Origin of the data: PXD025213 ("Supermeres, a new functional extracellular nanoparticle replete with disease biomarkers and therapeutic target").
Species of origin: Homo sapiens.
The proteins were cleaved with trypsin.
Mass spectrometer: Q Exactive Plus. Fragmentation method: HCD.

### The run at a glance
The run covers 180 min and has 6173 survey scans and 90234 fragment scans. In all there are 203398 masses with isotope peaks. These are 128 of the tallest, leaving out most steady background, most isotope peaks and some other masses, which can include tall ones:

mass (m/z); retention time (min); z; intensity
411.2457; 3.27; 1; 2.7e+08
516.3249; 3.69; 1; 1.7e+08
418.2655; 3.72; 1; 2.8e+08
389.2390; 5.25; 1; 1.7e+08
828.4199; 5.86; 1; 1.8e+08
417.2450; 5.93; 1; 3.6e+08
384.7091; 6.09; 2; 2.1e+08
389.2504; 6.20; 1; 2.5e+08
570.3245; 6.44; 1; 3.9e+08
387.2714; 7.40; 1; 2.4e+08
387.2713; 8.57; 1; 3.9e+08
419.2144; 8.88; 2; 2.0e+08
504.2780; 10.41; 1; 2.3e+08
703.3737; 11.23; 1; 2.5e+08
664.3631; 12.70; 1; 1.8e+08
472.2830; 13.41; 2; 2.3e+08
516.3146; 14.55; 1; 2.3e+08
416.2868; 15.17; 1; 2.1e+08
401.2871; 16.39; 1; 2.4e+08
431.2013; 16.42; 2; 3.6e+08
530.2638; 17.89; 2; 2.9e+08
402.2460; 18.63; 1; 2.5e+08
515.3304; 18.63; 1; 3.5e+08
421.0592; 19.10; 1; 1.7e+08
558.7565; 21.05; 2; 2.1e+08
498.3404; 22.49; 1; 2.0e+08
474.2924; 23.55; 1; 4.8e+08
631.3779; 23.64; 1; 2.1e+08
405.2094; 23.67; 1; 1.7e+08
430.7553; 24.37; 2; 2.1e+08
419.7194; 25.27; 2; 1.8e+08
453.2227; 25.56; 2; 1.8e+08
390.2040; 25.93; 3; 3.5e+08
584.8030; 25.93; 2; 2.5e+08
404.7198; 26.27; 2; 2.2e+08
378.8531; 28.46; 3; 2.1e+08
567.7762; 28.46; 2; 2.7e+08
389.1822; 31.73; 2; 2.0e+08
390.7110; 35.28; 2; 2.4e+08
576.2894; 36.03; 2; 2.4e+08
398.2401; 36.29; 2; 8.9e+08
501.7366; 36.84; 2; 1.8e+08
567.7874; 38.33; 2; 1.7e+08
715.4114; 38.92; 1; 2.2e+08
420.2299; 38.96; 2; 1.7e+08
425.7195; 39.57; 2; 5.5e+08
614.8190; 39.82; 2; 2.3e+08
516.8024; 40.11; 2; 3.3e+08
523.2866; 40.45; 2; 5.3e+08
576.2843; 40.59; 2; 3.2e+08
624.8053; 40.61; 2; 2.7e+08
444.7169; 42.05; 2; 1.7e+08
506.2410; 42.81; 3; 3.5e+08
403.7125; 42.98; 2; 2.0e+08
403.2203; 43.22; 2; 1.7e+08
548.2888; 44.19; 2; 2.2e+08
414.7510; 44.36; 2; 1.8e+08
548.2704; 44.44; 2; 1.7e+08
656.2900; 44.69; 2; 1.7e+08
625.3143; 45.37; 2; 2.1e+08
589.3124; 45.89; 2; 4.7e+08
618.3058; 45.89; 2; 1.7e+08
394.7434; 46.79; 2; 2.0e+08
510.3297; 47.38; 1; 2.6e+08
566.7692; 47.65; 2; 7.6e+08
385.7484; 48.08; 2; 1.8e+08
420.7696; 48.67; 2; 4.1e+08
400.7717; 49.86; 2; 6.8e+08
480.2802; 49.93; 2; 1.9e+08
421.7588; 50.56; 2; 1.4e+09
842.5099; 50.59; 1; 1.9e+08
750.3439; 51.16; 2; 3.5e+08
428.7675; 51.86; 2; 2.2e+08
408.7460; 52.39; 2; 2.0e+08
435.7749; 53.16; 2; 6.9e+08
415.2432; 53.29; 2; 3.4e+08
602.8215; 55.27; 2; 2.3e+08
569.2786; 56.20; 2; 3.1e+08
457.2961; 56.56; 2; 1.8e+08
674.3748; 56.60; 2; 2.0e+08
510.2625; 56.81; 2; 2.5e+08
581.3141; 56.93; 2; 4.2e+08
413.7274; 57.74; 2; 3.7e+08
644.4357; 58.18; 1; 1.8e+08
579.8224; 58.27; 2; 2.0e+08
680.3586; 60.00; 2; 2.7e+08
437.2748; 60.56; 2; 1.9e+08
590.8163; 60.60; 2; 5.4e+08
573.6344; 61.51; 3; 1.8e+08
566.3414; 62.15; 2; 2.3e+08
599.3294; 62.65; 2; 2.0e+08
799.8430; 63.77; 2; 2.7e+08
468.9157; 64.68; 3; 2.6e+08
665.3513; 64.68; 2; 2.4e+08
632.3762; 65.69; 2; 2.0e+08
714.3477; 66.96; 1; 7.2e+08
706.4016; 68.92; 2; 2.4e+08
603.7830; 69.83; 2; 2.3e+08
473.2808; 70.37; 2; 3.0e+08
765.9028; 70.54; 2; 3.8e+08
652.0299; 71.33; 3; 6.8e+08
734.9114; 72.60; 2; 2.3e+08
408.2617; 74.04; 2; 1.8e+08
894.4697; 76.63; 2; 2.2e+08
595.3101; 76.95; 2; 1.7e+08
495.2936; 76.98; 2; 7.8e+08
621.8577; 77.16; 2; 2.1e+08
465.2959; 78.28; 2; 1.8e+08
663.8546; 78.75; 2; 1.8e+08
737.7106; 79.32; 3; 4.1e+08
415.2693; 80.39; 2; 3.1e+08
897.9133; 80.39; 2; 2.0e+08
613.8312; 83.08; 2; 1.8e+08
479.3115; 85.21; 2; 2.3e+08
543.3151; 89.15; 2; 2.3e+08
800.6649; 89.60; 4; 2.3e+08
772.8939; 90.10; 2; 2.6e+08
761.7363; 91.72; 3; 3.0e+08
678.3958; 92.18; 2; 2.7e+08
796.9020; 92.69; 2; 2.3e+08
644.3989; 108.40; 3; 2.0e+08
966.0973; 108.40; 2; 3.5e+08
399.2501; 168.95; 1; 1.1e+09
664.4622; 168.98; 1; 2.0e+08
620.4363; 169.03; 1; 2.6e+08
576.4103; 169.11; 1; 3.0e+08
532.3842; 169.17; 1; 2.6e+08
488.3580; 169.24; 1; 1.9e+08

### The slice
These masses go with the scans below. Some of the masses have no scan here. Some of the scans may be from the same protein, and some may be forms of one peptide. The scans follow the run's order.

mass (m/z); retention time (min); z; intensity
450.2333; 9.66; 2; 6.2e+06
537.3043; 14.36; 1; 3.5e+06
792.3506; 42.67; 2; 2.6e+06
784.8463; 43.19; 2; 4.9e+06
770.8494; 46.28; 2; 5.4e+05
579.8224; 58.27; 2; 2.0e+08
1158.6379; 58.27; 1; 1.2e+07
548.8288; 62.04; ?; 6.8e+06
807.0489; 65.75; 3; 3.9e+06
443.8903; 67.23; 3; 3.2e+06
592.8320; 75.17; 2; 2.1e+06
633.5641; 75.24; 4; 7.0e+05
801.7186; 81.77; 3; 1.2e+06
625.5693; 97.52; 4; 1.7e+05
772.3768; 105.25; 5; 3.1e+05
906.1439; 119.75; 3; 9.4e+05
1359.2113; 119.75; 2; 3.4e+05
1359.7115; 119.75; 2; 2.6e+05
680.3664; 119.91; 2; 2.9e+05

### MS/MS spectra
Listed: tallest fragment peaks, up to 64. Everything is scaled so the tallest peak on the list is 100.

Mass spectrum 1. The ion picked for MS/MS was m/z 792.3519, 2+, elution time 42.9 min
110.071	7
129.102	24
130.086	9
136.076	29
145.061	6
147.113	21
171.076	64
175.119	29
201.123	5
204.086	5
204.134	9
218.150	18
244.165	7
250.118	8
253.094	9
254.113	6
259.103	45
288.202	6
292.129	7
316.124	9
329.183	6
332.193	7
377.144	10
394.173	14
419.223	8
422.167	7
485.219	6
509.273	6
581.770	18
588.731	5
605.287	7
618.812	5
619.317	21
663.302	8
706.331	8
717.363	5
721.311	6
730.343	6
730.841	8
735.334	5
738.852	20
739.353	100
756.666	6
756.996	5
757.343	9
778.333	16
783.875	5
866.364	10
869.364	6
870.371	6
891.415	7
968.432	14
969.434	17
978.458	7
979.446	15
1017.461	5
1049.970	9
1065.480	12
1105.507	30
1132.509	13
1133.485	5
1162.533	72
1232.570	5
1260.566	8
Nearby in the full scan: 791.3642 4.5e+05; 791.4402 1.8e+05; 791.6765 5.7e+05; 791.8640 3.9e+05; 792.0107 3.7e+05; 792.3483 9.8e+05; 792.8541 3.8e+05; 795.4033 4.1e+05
Sequences that fit:
1. SGNYPSSLSNE[Carbamidomethyl]TDR (possible, 40%)
2. SGNYPSSLSNETD[Carbamidomethyl]R (unlikely, 30%)
3. something else (unlikely, 30%)
The peaks do not settle the modification site.
Source protein: LanC-like protein 2 (LANCL2, Q9NS86), if the peptide is right
Peak identities (top candidate):
| m/z | ion |
|---|---|
| 1162.53 | y10+ |
| 259.10 | b3+ |
| 136.08 | immonium Y |
| 175.12 | y1+ |
| 581.77 | y10++ |
| 778.33 | y6+ |
| 394.17 | a4+ |
| 1065.48 | y9+ |
| 663.30 | y11++ |
| 422.17 | b4+ |
| 891.42 | y7+ |
| 145.06 | b2+ |

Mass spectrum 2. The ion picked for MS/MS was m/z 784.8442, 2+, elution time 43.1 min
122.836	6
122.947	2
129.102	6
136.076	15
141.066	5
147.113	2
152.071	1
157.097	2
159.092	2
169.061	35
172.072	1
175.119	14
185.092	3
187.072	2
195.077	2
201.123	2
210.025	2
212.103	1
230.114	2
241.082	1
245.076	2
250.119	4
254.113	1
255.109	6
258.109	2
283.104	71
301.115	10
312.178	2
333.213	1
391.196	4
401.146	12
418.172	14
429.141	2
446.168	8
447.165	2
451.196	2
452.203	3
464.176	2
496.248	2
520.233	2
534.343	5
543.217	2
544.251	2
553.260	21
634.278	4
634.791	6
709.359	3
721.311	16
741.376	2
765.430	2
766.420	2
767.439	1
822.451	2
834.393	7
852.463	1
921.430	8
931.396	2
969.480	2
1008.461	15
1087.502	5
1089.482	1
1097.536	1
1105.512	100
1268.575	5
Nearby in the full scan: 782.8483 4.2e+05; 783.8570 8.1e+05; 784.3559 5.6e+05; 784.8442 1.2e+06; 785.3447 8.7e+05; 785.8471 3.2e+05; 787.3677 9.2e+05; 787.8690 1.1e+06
Sequences that fit:
1. [Acetyl]-SGNYPSSLSNETDR (likely, 75%)
2. something else (unlikely, 25%)
Source protein: LanC-like protein 2 (LANCL2, Q9NS86), if the peptide is right
Peak identities:
| m/z | ion |
|---|---|
| 1105.51 | y10+ |
| 283.10 | b3-H2O+ |
| 169.06 | b2-H2O+ |
| 553.26 | y10++ |
| 721.31 | y6+ |
| 136.08 | immonium Y |
| 1008.46 | y9+ |
| 175.12 | y1+ |
| 301.12 | b3+ |
| 446.17 | b4-H2O+ |
| 921.43 | y8+ |
| 834.39 | y7+ |
| 634.79 | y11++ |
| 1087.50 | y10-H2O+ |
| 1268.58 | y11+ |
| 391.20 | y3+ |
| 634.28 | y5+ |
| 185.09 | int. PS |
| 464.18 | b4+ |
| 157.10 | int. PS-CO |
| 187.07 | b2+ |
| 520.23 | y4+ |
| 544.25 | y10-H2O++ |
| 543.22 | b5-H2O+ |
| 201.12 | int. SL |
| 172.07 | int. GN |

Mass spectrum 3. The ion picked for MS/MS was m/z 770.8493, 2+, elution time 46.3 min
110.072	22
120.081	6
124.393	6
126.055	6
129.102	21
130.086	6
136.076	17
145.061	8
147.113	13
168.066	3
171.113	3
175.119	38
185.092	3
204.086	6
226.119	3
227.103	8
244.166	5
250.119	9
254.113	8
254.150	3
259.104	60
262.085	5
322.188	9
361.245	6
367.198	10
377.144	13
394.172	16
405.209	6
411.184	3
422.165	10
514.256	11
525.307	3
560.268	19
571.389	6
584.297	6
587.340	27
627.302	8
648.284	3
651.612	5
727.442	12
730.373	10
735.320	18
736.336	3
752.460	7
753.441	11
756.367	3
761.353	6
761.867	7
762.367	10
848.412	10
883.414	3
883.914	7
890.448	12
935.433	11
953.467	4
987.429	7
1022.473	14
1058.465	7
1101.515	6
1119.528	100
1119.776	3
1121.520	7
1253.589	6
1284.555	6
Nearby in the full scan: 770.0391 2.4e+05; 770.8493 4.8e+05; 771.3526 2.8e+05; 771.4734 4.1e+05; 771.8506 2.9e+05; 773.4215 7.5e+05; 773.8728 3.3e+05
Sequences that fit: none found

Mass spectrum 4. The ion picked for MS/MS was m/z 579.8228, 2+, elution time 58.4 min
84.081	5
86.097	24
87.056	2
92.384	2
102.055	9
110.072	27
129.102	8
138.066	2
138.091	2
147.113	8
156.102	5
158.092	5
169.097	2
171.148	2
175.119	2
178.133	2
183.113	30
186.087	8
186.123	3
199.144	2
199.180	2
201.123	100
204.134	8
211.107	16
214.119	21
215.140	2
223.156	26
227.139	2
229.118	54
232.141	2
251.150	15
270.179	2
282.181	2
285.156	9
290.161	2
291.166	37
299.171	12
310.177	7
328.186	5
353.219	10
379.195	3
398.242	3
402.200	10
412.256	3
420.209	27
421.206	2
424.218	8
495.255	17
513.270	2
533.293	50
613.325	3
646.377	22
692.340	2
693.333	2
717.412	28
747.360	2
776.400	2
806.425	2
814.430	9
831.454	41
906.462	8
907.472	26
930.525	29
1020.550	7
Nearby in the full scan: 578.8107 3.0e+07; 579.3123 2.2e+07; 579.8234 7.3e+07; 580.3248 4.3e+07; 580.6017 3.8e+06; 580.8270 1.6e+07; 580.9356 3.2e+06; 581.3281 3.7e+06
Sequences that fit:
1. EVVNAIIESGK (confident, 99%)
Source protein: LanC-like protein 2 (LANCL2, Q9NS86)
Peak identities:
| m/z | ion |
|---|---|
| 201.12 | a2+ |
| 229.12 | b2+ |
| 533.29 | y5+ |
| 831.45 | y8+ |
| 291.17 | y3+ |
| 930.53 | y9+ |
| 717.41 | y7+ |
| 420.21 | y4+ |
| 86.10 | immonium L/I |
| 646.38 | y6+ |
| 214.12 | int. VN |
| 495.26 | b5-H2O+ |
| 211.11 | b2-H2O+ |
| 299.17 | int. NAI |
| 402.20 | y4-H2O+ |
| 814.43 | y8-NH3+ |
| 285.16 | int. VNA |
| 102.06 | a1+ |
| 204.13 | y2+ |
| 147.11 | y1+ |
| 129.10 | y1-H2O+ |
| 424.22 | b4-H2O+ |
| 186.09 | int. NA |
| 310.18 | b3-H2O+ |
| 158.09 | int. NA-CO |
| 328.19 | b3+ |
| 84.08 | immonium K-NH3 |
| 186.12 | y2-H2O+ |
| 398.24 | int. VNAI |
| 412.26 | int. NAII |
| 171.15 | int. VV-CO |
| 199.14 | int. VV |
| 87.06 | immonium N |
| 513.27 | b5+ |

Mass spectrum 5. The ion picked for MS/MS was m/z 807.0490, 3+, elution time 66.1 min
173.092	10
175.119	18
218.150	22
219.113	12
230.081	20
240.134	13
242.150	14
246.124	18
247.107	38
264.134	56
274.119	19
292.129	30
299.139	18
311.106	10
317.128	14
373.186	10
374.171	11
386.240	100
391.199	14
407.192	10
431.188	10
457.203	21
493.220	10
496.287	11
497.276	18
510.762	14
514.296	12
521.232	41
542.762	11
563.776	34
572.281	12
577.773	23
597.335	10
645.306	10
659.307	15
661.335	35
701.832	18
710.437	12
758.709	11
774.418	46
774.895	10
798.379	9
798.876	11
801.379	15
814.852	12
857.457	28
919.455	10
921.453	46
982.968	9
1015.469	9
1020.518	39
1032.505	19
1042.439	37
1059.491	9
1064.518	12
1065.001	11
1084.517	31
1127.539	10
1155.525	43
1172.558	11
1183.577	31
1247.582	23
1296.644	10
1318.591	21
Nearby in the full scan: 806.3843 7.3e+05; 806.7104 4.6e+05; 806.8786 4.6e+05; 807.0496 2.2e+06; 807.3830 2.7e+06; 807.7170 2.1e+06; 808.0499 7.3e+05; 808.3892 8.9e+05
Sequences that fit:
1. QYVGAAHGM[Oxidation]AGIYYM[Dioxidation]LMQPAAK (unlikely, 25%)
2. QYVGAAHGM[Oxidation]AGIYYMLM[Dioxidation]QPAAK (unlikely, 15%)
3. something else (possible, 60%)
The peaks do not settle the modification site.
Source protein: LanC-like protein 2 (LANCL2, Q9NS86), if the peptide is right
Peak identities (top candidate):
| m/z | ion |
|---|---|
| 386.24 | y4+ |
| 264.13 | a2+ |
| 921.45 | y8+ |
| 1155.53 | b12-NH3+ |
| 521.23 | b11-H2O++ |
| 1042.44 | b11-NH3+ |
| 1084.52 | y9+ |
| 292.13 | b2+ |
| 1247.58 | y10+ |
| 577.77 | b12-H2O++ |
| 218.15 | y2+ |
| 1318.59 | b13-NH3+ |
| 457.20 | b9-H2O++ |
| 274.12 | b2-H2O+ |
| 497.28 | y5-NH3+ |
| 801.38 | precursor-NH3+++ |
| 659.31 | b13-H2O++ |
| 391.20 | b3+ |
| 242.15 | int. AGI |
| 240.13 | int. PAA |
| 572.28 | b6-H2O+ |
| 514.30 | y5+ |
| 542.76 | y9++ |
| 1172.56 | b12+ |
| 374.17 | b3-NH3+ |
| 373.19 | b3-H2O+ |

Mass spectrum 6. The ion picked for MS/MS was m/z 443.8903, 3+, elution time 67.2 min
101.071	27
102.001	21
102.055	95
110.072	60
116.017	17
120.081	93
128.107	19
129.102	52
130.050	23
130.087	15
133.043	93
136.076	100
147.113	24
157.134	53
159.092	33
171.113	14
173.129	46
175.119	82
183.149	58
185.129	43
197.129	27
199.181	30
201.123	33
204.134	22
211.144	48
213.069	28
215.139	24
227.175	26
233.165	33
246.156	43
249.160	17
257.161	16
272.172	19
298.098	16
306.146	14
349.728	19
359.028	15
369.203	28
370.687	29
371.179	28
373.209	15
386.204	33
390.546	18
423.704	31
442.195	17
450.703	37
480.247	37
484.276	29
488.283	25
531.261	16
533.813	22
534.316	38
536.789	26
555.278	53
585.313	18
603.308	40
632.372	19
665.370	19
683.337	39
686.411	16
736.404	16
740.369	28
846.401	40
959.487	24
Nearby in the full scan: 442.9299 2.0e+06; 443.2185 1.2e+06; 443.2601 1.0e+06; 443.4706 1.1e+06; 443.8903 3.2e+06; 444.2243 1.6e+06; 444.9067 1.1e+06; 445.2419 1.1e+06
Sequences that fit:
1. C[Carbamidomethyl]PLLYQWH[Carbamidomethyl]R (probable, 90%)
Source protein: LanC-like protein 2 (LANCL2, Q9NS86)
Peak identities:
| m/z | ion |
|---|---|
| 136.08 | immonium Y |
| 133.04 | a1+ |
| 175.12 | y1+ |
| 110.07 | immonium H |
| 555.28 | y3+ |
| 846.40 | y5+ |
| 683.34 | y4+ |
| 480.25 | y6++ |
| 159.09 | immonium W |
| 423.70 | y5++ |
| 369.20 | y2+ |
| 371.18 | b3+ |
| 101.07 | immonium Q |
| 536.79 | y7++ |
| 959.49 | y6+ |
| 585.31 | y8++ |
| 390.55 | y8+++ |

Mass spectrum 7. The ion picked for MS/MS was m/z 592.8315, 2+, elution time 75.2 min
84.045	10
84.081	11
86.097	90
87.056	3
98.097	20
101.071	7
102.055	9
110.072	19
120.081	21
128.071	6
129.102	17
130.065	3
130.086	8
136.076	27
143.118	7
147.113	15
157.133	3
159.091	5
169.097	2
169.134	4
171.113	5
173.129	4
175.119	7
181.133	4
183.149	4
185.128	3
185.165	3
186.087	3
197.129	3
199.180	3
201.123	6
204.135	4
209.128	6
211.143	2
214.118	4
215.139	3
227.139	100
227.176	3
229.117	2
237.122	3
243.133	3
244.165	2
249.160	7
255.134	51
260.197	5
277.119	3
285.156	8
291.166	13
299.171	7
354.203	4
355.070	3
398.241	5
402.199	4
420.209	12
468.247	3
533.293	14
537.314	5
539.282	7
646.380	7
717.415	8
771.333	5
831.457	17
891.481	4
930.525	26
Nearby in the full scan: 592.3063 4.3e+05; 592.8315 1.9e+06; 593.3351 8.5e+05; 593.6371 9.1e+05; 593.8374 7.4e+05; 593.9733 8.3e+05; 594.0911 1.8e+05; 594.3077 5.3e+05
Relative to scan 4, this peptide measures about 26.02 Da heavier. Recurring here: that scan's y2+, y3+, y4+, y5+, y6+, y7+, y8+ and y9+. Shifted by that mass: scan 4's b2+ to 255.13, b3+ to 354.20, b5+ to 539.28.
Sequences that fit:
1. [Delta:H(2)C(2)]-EVVNAIIESGK (probable, 90%)
Source protein: LanC-like protein 2 (LANCL2, Q9NS86)
Peak identities:
| m/z | ion |
|---|---|
| 227.14 | a2+ |
| 86.10 | immonium L/I |
| 255.13 | b2+ |
| 930.53 | y9+ |
| 831.46 | y8+ |
| 129.10 | y1-H2O+ |
| 147.11 | y1+ |
| 533.29 | y5+ |
| 291.17 | y3+ |
| 420.21 | y4+ |
| 84.08 | immonium K-NH3 |
| 84.05 | immonium E-H2O |
| 102.06 | immonium E |
| 130.09 | y1-NH3+ |
| 285.16 | int. VNA |
| 717.42 | y7+ |
| 299.17 | int. NAI |
| 646.38 | y6+ |
| 539.28 | b5+ |
| 128.07 | a1+ |
| 398.24 | int. VNAI |
| 402.20 | y4-H2O+ |
| 354.20 | b3+ |
| 204.14 | y2+ |
| 214.12 | int. VN |
| 243.13 | int. IE |
| 186.09 | int. NA |
| 215.14 | int. IE-CO |
| 199.18 | int. II-CO |
| 185.13 | int. AI |
| 157.13 | int. AI-CO |
| 468.25 | b4+ |
| 87.06 | immonium N |
| 227.18 | int. II |
| 237.12 | b2-H2O+ |

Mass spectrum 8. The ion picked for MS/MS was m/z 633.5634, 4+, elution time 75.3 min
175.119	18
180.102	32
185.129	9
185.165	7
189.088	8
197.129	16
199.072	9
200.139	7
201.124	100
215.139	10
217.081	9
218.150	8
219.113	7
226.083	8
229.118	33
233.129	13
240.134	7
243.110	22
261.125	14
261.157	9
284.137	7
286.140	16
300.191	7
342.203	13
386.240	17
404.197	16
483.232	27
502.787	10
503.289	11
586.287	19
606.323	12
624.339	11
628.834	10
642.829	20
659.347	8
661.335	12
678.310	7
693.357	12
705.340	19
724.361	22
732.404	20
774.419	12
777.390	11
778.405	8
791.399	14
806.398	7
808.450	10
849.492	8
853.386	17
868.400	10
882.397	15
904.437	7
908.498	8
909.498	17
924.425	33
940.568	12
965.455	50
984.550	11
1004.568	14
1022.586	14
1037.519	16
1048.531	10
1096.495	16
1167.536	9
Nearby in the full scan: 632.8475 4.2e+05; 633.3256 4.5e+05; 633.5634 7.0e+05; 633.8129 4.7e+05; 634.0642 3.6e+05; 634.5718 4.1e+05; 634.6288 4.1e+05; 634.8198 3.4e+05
Sequences that fit:
1. KQYVGAAHGMAGIYYM[Oxidation]LM[Oxidation]QPAAK (probable, 90%)
Source protein: LanC-like protein 2 (LANCL2, Q9NS86)
Peak identities:
| m/z | ion |
|---|---|
| 201.12 | y2-NH3+ |
| 724.36 | b14++ |
| 642.83 | b13++ |
| 586.29 | b12++ |
| 386.24 | y4+ |
| 661.34 | y6+ |
| 774.42 | y7+ |
| 218.15 | y2+ |
| 200.14 | y2-H2O+ |
| 240.13 | b2-NH3+ |
Probably co-isolated: DIIAC[Carbamidomethyl]GFDINK, 2+, precursor 633.32. Ions: b2+ 229.12, y2+ 261.16, b3+ 342.20, y6+ 693.36, y7+ 853.39, y8+ 924.43

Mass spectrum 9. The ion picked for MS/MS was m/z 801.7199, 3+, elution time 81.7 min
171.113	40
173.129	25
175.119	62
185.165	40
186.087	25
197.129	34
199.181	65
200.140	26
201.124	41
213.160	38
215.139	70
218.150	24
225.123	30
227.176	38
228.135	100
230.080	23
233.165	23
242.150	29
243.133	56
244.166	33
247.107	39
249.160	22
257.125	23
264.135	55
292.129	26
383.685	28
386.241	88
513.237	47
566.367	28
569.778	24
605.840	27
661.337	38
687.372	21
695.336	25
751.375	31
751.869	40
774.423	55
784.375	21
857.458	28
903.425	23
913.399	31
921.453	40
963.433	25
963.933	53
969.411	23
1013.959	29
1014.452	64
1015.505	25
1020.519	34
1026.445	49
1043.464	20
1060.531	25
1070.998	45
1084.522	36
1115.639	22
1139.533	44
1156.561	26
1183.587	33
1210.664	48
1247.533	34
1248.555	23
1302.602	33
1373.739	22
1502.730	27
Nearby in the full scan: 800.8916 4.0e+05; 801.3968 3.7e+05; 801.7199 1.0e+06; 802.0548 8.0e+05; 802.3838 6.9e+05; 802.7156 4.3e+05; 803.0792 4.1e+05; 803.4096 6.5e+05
Compared with scan 8, this peptide measures about 128.09 Da lighter. The peaks in common include that scan's y2+, y4+, y6+ and y7+.
Sequences that fit:
1. QYVGAAHGMAGIYYM[Oxidation]LM[Oxidation]QPAAK (probable, 90%)
Source protein: LanC-like protein 2 (LANCL2, Q9NS86)
Peak identities:
| m/z | ion |
|---|---|
| 228.14 | int. VGA |
| 386.24 | y4+ |
| 264.14 | a2+ |
| 774.42 | y7+ |
| 1026.45 | b11-NH3+ |
| 513.24 | b11-H2O++ |
| 1139.53 | b12-NH3+ |
| 201.12 | y2-NH3+ |
| 921.45 | y8+ |
| 661.34 | y6+ |
| 1084.52 | y9+ |
| 1020.52 | y9-CH4SO+ |
| 1302.60 | b13-NH3+ |
| 1183.59 | y10-CH4SO+ |
| 242.15 | int. AGI |
| 857.46 | y8-CH4SO+ |
| 383.69 | b8-H2O++ |
| 1156.56 | b12+ |
| 292.13 | b2+ |
| 200.14 | y2-H2O+ |
| 569.78 | b12-H2O++ |
| 218.15 | y2+ |
| 969.41 | b10-NH3+ |
| 784.38 | b8+ |
| 1043.46 | b11+ |

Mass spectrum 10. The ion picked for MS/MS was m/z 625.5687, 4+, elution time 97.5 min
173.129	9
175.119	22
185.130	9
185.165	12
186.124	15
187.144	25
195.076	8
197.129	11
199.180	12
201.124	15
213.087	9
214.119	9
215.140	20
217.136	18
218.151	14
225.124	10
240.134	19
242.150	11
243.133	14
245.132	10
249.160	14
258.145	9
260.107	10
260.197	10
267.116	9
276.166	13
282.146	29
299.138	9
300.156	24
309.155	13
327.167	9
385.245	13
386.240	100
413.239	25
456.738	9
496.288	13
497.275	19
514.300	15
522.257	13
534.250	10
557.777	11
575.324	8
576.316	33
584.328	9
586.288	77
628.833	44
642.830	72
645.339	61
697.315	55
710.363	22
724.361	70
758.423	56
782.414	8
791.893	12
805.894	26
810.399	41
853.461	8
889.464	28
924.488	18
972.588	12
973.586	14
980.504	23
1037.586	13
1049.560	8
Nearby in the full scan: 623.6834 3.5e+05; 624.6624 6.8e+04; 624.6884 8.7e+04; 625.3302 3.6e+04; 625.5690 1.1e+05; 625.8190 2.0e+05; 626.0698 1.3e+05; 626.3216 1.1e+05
Against scan 8, the neutral mass is about 31.98 Da lighter. Recurring here: scan 8's b12++, b13++, b14++, y2+ and y4+.
Sequences that fit:
1. KQYVGAAHGMAGIYYMLMQPAAK (confident, 99%)
Source protein: LanC-like protein 2 (LANCL2, Q9NS86)
Peak identities:
| m/z | ion |
|---|---|
| 386.24 | y4+ |
| 586.29 | b12++ |
| 642.83 | b13++ |
| 724.36 | b14++ |
| 645.34 | y6+ |
| 758.42 | y7+ |
| 576.32 | b5+ |
| 889.46 | y8+ |
| 805.89 | b15++ |
| 240.13 | b2-NH3+ |
| 497.28 | y5-NH3+ |
| 217.14 | int. ML-CO |
| 514.30 | y5+ |
| 201.12 | y2-NH3+ |
| 218.15 | y2+ |
| 522.26 | b10++ |
| 242.15 | int. AGI |
| 557.78 | b11++ |
| 260.11 | int. MQ |
| 245.13 | int. ML |
| 456.74 | b9++ |

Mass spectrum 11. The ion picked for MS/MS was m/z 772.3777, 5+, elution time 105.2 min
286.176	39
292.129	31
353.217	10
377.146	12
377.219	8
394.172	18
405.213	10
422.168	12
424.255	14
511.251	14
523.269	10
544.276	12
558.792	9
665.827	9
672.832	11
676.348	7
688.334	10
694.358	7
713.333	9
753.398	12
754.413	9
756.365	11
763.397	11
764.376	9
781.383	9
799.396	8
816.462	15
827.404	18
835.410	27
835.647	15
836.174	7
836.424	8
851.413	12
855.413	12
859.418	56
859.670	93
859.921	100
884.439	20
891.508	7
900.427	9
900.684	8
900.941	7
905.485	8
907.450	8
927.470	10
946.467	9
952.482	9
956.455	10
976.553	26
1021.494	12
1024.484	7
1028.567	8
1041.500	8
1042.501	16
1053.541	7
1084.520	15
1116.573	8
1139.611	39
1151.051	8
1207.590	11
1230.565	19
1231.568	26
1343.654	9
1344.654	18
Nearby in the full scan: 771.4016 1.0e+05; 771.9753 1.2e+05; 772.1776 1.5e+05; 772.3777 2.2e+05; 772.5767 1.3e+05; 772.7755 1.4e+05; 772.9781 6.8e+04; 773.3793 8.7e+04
Sequences that fit:
1. SGNYPSSLSNETDRLVHWC[Carbamidomethyl]HGAPGVIHMLMQAYK with an M+2 precursor (possible, 55%)
2. SGNYPSSLSN[Deamidated]ETDRLVHWC[Carbamidomethyl]HGAPGVIHMLMQAYK with an M+1 precursor (unlikely, 5%)
3. something else (possible, 40%)
Deamidation and a 13C precursor both add about 1 Da.
Source protein: LanC-like protein 2 (LANCL2, Q9NS86), if the peptide is right
Peak identities (top candidate):
| m/z | ion |
|---|---|
| 884.44 | y7+ |
| 394.17 | a4+ |
| 511.25 | y8++ |
| 753.40 | y6+ |
| 1021.49 | y8+ |
| 422.17 | b4+ |
| 907.45 | y23+++ |
| 694.36 | y12++ |

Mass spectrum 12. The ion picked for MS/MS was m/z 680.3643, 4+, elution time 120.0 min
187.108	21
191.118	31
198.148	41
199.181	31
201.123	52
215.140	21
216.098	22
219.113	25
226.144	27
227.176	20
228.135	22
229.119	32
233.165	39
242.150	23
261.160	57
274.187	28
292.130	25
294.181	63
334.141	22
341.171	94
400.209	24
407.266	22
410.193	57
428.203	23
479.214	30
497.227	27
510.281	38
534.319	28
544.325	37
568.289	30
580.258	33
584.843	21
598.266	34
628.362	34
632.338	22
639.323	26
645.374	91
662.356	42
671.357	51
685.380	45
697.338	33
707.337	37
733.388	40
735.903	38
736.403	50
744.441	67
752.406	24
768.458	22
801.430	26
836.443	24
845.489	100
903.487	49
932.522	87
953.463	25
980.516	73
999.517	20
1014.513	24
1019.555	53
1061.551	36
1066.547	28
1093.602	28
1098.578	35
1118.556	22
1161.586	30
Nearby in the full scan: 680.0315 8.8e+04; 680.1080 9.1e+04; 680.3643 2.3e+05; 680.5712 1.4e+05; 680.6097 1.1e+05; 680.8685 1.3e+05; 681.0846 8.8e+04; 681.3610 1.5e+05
Sequences that fit:
1. AGYLYALLYLNTEIGPGTVC[Carbamidomethyl]ESAIK with an M+2 precursor (possible, 55%)
2. something else (possible, 45%)
Source protein: LanC-like protein 2 (LANCL2, Q9NS86), if the peptide is right
Peak identities:
| m/z | ion |
|---|---|
| 201.12 | y4-NH3++ |
| 707.34 | y6+ |
| 1066.55 | y20-NH3++ |
| 639.32 | b6+ |
| 292.13 | b3+ |
| 752.41 | b7+ |
| 1118.56 | y11+ |

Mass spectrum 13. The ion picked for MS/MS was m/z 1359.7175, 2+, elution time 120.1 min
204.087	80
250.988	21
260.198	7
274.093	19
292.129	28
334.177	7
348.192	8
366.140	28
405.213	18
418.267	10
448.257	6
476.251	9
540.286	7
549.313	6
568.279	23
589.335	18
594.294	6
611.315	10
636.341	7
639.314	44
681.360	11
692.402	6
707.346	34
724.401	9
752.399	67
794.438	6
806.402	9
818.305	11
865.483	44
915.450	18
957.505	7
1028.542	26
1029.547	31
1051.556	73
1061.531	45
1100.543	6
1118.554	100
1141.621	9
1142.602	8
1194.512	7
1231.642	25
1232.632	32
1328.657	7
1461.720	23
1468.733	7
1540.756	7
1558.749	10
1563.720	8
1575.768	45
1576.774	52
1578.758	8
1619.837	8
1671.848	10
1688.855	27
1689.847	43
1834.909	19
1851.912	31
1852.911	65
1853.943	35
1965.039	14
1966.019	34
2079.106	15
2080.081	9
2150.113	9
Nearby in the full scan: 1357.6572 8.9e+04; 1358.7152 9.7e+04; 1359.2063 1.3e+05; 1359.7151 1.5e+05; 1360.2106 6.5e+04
Sequences that fit:
1. AGYLYALLYLNTEIGPGTVC[Carbamidomethyl]ESAIK with an M+2 precursor (likely, 75%)
2. AGYLYALLYLN[Deamidated]TEIGPGTVC[Carbamidomethyl]ESAIK with an M+1 precursor (unlikely, 20%)
Deamidation and a 13C precursor both add about 1 Da.
Source protein: LanC-like protein 2 (LANCL2, Q9NS86)
Peak identities (top candidate):
| m/z | ion |
|---|---|
| 1118.55 | y11+ |
| 752.40 | b7+ |
| 1852.91 | y17+ 13C |
| 1576.77 | y15+ 13C |
| 1061.53 | y10+ |
| 1575.77 | y15+ |
| 639.31 | b6+ |
| 865.48 | b8+ |
| 1689.85 | y16+ 13C |
| 707.35 | y6+ |
| 1029.55 | b9+ 13C |
| 1851.91 | y17+ |
| 292.13 | b3+ |
| 1688.86 | y16+ |
| 1028.54 | b9+ |
| 1231.64 | y12+ |
| 568.28 | b5+ |
| 1461.72 | y14+ |
| 1834.91 | y17-NH3+ |
| 405.21 | b4+ |
| 1558.75 | y15-NH3+ |
| 611.32 | a6+ |
| 418.27 | y4+ |
| 1671.85 | y16-NH3+ |
| 1141.62 | b10+ |
| 806.40 | y7+ |
| 724.40 | a7+ |
| 348.19 | int. LYA |
| 540.29 | a5+ |
| 334.18 | int. GYL |
| 260.20 | y2+ |
| 1468.73 | b13-NH3+ |
| 1100.54 | y11-H2O+ |

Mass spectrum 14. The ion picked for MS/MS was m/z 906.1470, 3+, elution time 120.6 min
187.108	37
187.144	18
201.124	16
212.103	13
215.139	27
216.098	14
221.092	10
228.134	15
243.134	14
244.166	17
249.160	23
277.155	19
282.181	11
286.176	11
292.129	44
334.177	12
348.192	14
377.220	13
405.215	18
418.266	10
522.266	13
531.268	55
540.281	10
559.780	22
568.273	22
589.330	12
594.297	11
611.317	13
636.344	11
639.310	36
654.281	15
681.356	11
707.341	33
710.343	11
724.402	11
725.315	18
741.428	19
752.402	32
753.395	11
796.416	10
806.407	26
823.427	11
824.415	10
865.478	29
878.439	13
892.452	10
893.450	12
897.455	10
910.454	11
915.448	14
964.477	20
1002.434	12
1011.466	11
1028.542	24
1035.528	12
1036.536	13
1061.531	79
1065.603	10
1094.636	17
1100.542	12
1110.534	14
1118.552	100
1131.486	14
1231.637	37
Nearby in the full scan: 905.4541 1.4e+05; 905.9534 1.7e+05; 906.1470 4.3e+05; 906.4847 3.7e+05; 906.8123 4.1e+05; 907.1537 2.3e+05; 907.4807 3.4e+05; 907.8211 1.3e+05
Sequences that fit:
1. AGYLYALLYLNTEIGPGTVC[Carbamidomethyl]ESAIK (probable, 90%)
Source protein: LanC-like protein 2 (LANCL2, Q9NS86)
Peak identities:
| m/z | ion |
|---|---|
| 1118.55 | y11+ |
| 1061.53 | y10+ |
| 531.27 | y10++ |
| 292.13 | b3+ |
| 1231.64 | y12+ |
| 639.31 | b6+ |
| 707.34 | y6+ |
| 752.40 | b7+ |
| 865.48 | b8+ |
| 215.14 | int. EI-CO |
| 806.41 | y7+ |
| 1028.54 | b9+ |
| 249.16 | int. YL-CO |
| 559.78 | y11++ |
| 568.27 | b5+ |
| 964.48 | y9+ |
| 277.16 | int. YL |
| 405.22 | b4+ |
| 201.12 | y4-NH3++ |
| 228.13 | int. LN |
| 216.10 | int. NT |
| 243.13 | int. EI |
| 348.19 | int. LYA |
| 212.10 | int. GPG |
| 522.27 | y10-H2O++ |
| 611.32 | a6+ |
| 377.22 | a4+ |
| 1100.54 | y11-H2O+ |
| 334.18 | int. GYL |
| 724.40 | a7+ |
| 418.27 | y4+ |
| 221.09 | int. GY |
| 540.28 | a5+ |

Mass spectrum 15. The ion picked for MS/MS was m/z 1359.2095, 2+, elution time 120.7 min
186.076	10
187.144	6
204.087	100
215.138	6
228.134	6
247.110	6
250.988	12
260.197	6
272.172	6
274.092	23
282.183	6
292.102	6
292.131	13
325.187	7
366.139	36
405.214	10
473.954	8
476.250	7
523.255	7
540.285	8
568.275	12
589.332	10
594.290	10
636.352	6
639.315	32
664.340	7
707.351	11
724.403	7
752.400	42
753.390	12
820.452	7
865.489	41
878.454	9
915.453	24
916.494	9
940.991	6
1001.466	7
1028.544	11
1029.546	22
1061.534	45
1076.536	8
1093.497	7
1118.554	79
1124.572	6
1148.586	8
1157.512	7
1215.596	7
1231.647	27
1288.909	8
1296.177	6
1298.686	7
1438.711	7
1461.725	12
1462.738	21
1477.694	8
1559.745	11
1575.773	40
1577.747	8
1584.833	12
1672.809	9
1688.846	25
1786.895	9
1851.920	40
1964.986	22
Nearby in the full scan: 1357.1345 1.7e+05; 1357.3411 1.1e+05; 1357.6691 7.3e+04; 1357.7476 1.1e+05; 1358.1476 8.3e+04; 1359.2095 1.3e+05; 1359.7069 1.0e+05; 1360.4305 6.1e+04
Sequences that fit:
1. AGYLYALLYLNTEIGPGTVC[Carbamidomethyl]ESAIK with an M+1 precursor (confident, 99%)
Source protein: LanC-like protein 2 (LANCL2, Q9NS86)
Peak identities:
| m/z | ion |
|---|---|
| 1118.55 | y11+ |
| 1061.53 | y10+ |
| 752.40 | b7+ |
| 865.49 | b8+ |
| 1851.92 | y17+ |
| 1575.77 | y15+ |
| 639.32 | b6+ |
| 1231.65 | y12+ |
| 1688.85 | y16+ |
| 1029.55 | b9+ 13C |
| 1964.99 | y18+ |
| 1462.74 | y14+ 13C |
| 292.13 | b3+ |
| 1461.73 | y14+ |
| 568.28 | b5+ |
| 1028.54 | b9+ |
| 707.35 | y6+ |
| 405.21 | b4+ |
| 540.29 | a5+ |
| 325.19 | int. IGPG |
| 724.40 | a7+ |
| 260.20 | y2+ |
| 228.13 | int. LN |

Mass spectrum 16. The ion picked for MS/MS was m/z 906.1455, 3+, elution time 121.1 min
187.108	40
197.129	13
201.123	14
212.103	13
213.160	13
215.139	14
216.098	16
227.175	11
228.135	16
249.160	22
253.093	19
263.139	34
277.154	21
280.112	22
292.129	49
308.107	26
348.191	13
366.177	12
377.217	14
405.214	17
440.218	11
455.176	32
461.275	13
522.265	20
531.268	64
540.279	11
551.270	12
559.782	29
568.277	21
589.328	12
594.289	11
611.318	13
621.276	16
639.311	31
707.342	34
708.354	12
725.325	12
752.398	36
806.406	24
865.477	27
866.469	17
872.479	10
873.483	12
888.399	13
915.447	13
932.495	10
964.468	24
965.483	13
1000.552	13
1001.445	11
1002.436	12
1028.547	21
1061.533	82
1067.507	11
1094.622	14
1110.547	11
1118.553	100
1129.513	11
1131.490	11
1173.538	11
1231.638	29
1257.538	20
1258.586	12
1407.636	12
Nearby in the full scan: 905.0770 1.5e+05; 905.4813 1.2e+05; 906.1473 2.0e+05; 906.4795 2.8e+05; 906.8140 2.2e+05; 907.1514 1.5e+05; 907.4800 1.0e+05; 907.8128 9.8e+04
Same precursor as scan 14. Recurring here: scan 14's y6+, y7+, y9+, y10+, y10++, y11+, y11++ and y12+.
Sequences that fit:
1. AGYLYALLYLNTEIGPGTVC[Carbamidomethyl]ESAIK (probable, 90%)
Source protein: LanC-like protein 2 (LANCL2, Q9NS86)
Peak identities:
| m/z | ion |
|---|---|
| 1118.55 | y11+ |
| 1061.53 | y10+ |
| 531.27 | y10++ |
| 292.13 | b3+ |
| 752.40 | b7+ |
| 707.34 | y6+ |
| 639.31 | b6+ |
| 1231.64 | y12+ |
| 559.78 | y11++ |
| 865.48 | b8+ |
| 964.47 | y9+ |
| 806.41 | y7+ |
| 249.16 | int. YL-CO |
| 277.15 | int. YL |
| 568.28 | b5+ |
| 1028.55 | b9+ |
| 522.27 | y10-H2O++ |
| 405.21 | b4+ |
| 228.14 | int. LN |
| 216.10 | int. NT |
| 377.22 | a4+ |
| 201.12 | y4-NH3++ |
| 461.28 | int. LYAL |
| 212.10 | int. GPG |
| 1000.55 | a9+ |
| 611.32 | a6+ |
| 348.19 | int. LYA |
| 551.27 | y11-NH3++ |
| 227.18 | int. LL |
| 540.28 | a5+ |
| 440.22 | int. YLY |

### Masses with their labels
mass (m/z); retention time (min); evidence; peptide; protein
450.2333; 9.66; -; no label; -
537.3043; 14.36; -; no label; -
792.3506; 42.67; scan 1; SGNYPSSLSNE[Carbamidomethyl]TDR (only a guess); LANCL2, if the peptide is right
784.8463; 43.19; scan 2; [Acetyl]-SGNYPSSLSNETDR (uncertain); LANCL2, if the peptide is right
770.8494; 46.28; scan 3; no label; -
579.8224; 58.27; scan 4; EVVNAIIESGK; LANCL2
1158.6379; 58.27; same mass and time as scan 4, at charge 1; EVVNAIIESGK; LANCL2
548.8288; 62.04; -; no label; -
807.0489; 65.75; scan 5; QYVGAAHGM[Oxidation]AGIYYM[Dioxidation]LMQPAAK (only a guess); LANCL2, if the peptide is right
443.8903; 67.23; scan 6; C[Carbamidomethyl]PLLYQWH[Carbamidomethyl]R; LANCL2
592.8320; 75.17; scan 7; [Delta:H(2)C(2)]-EVVNAIIESGK; LANCL2
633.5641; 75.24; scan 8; KQYVGAAHGMAGIYYM[Oxidation]LM[Oxidation]QPAAK; LANCL2
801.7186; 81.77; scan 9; QYVGAAHGMAGIYYM[Oxidation]LM[Oxidation]QPAAK; LANCL2
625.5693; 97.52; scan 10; KQYVGAAHGMAGIYYMLMQPAAK; LANCL2
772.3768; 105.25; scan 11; SGNYPSSLSNETDRLVHWC[Carbamidomethyl]HGAPGVIHMLMQAYK with an M+2 precursor (uncertain); LANCL2, if the peptide is right
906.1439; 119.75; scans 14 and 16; AGYLYALLYLNTEIGPGTVC[Carbamidomethyl]ESAIK; LANCL2
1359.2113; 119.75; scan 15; AGYLYALLYLNTEIGPGTVC[Carbamidomethyl]ESAIK with an M+1 precursor; LANCL2
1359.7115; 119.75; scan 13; AGYLYALLYLNTEIGPGTVC[Carbamidomethyl]ESAIK with an M+2 precursor (uncertain); LANCL2
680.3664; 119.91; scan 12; AGYLYALLYLNTEIGPGTVC[Carbamidomethyl]ESAIK with an M+2 precursor (uncertain); LANCL2, if the peptide is right

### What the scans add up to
- Scans 4, 6, 7, 8, 9, 10, 13, 14, 15 and 16: 5 peptides of LanC-like protein 2 (LANCL2, Q9NS86). These scans cover residues 201-236 and 248-279 of its 450 residues. Scans 1, 2, 5, 11 and 12 may belong here too.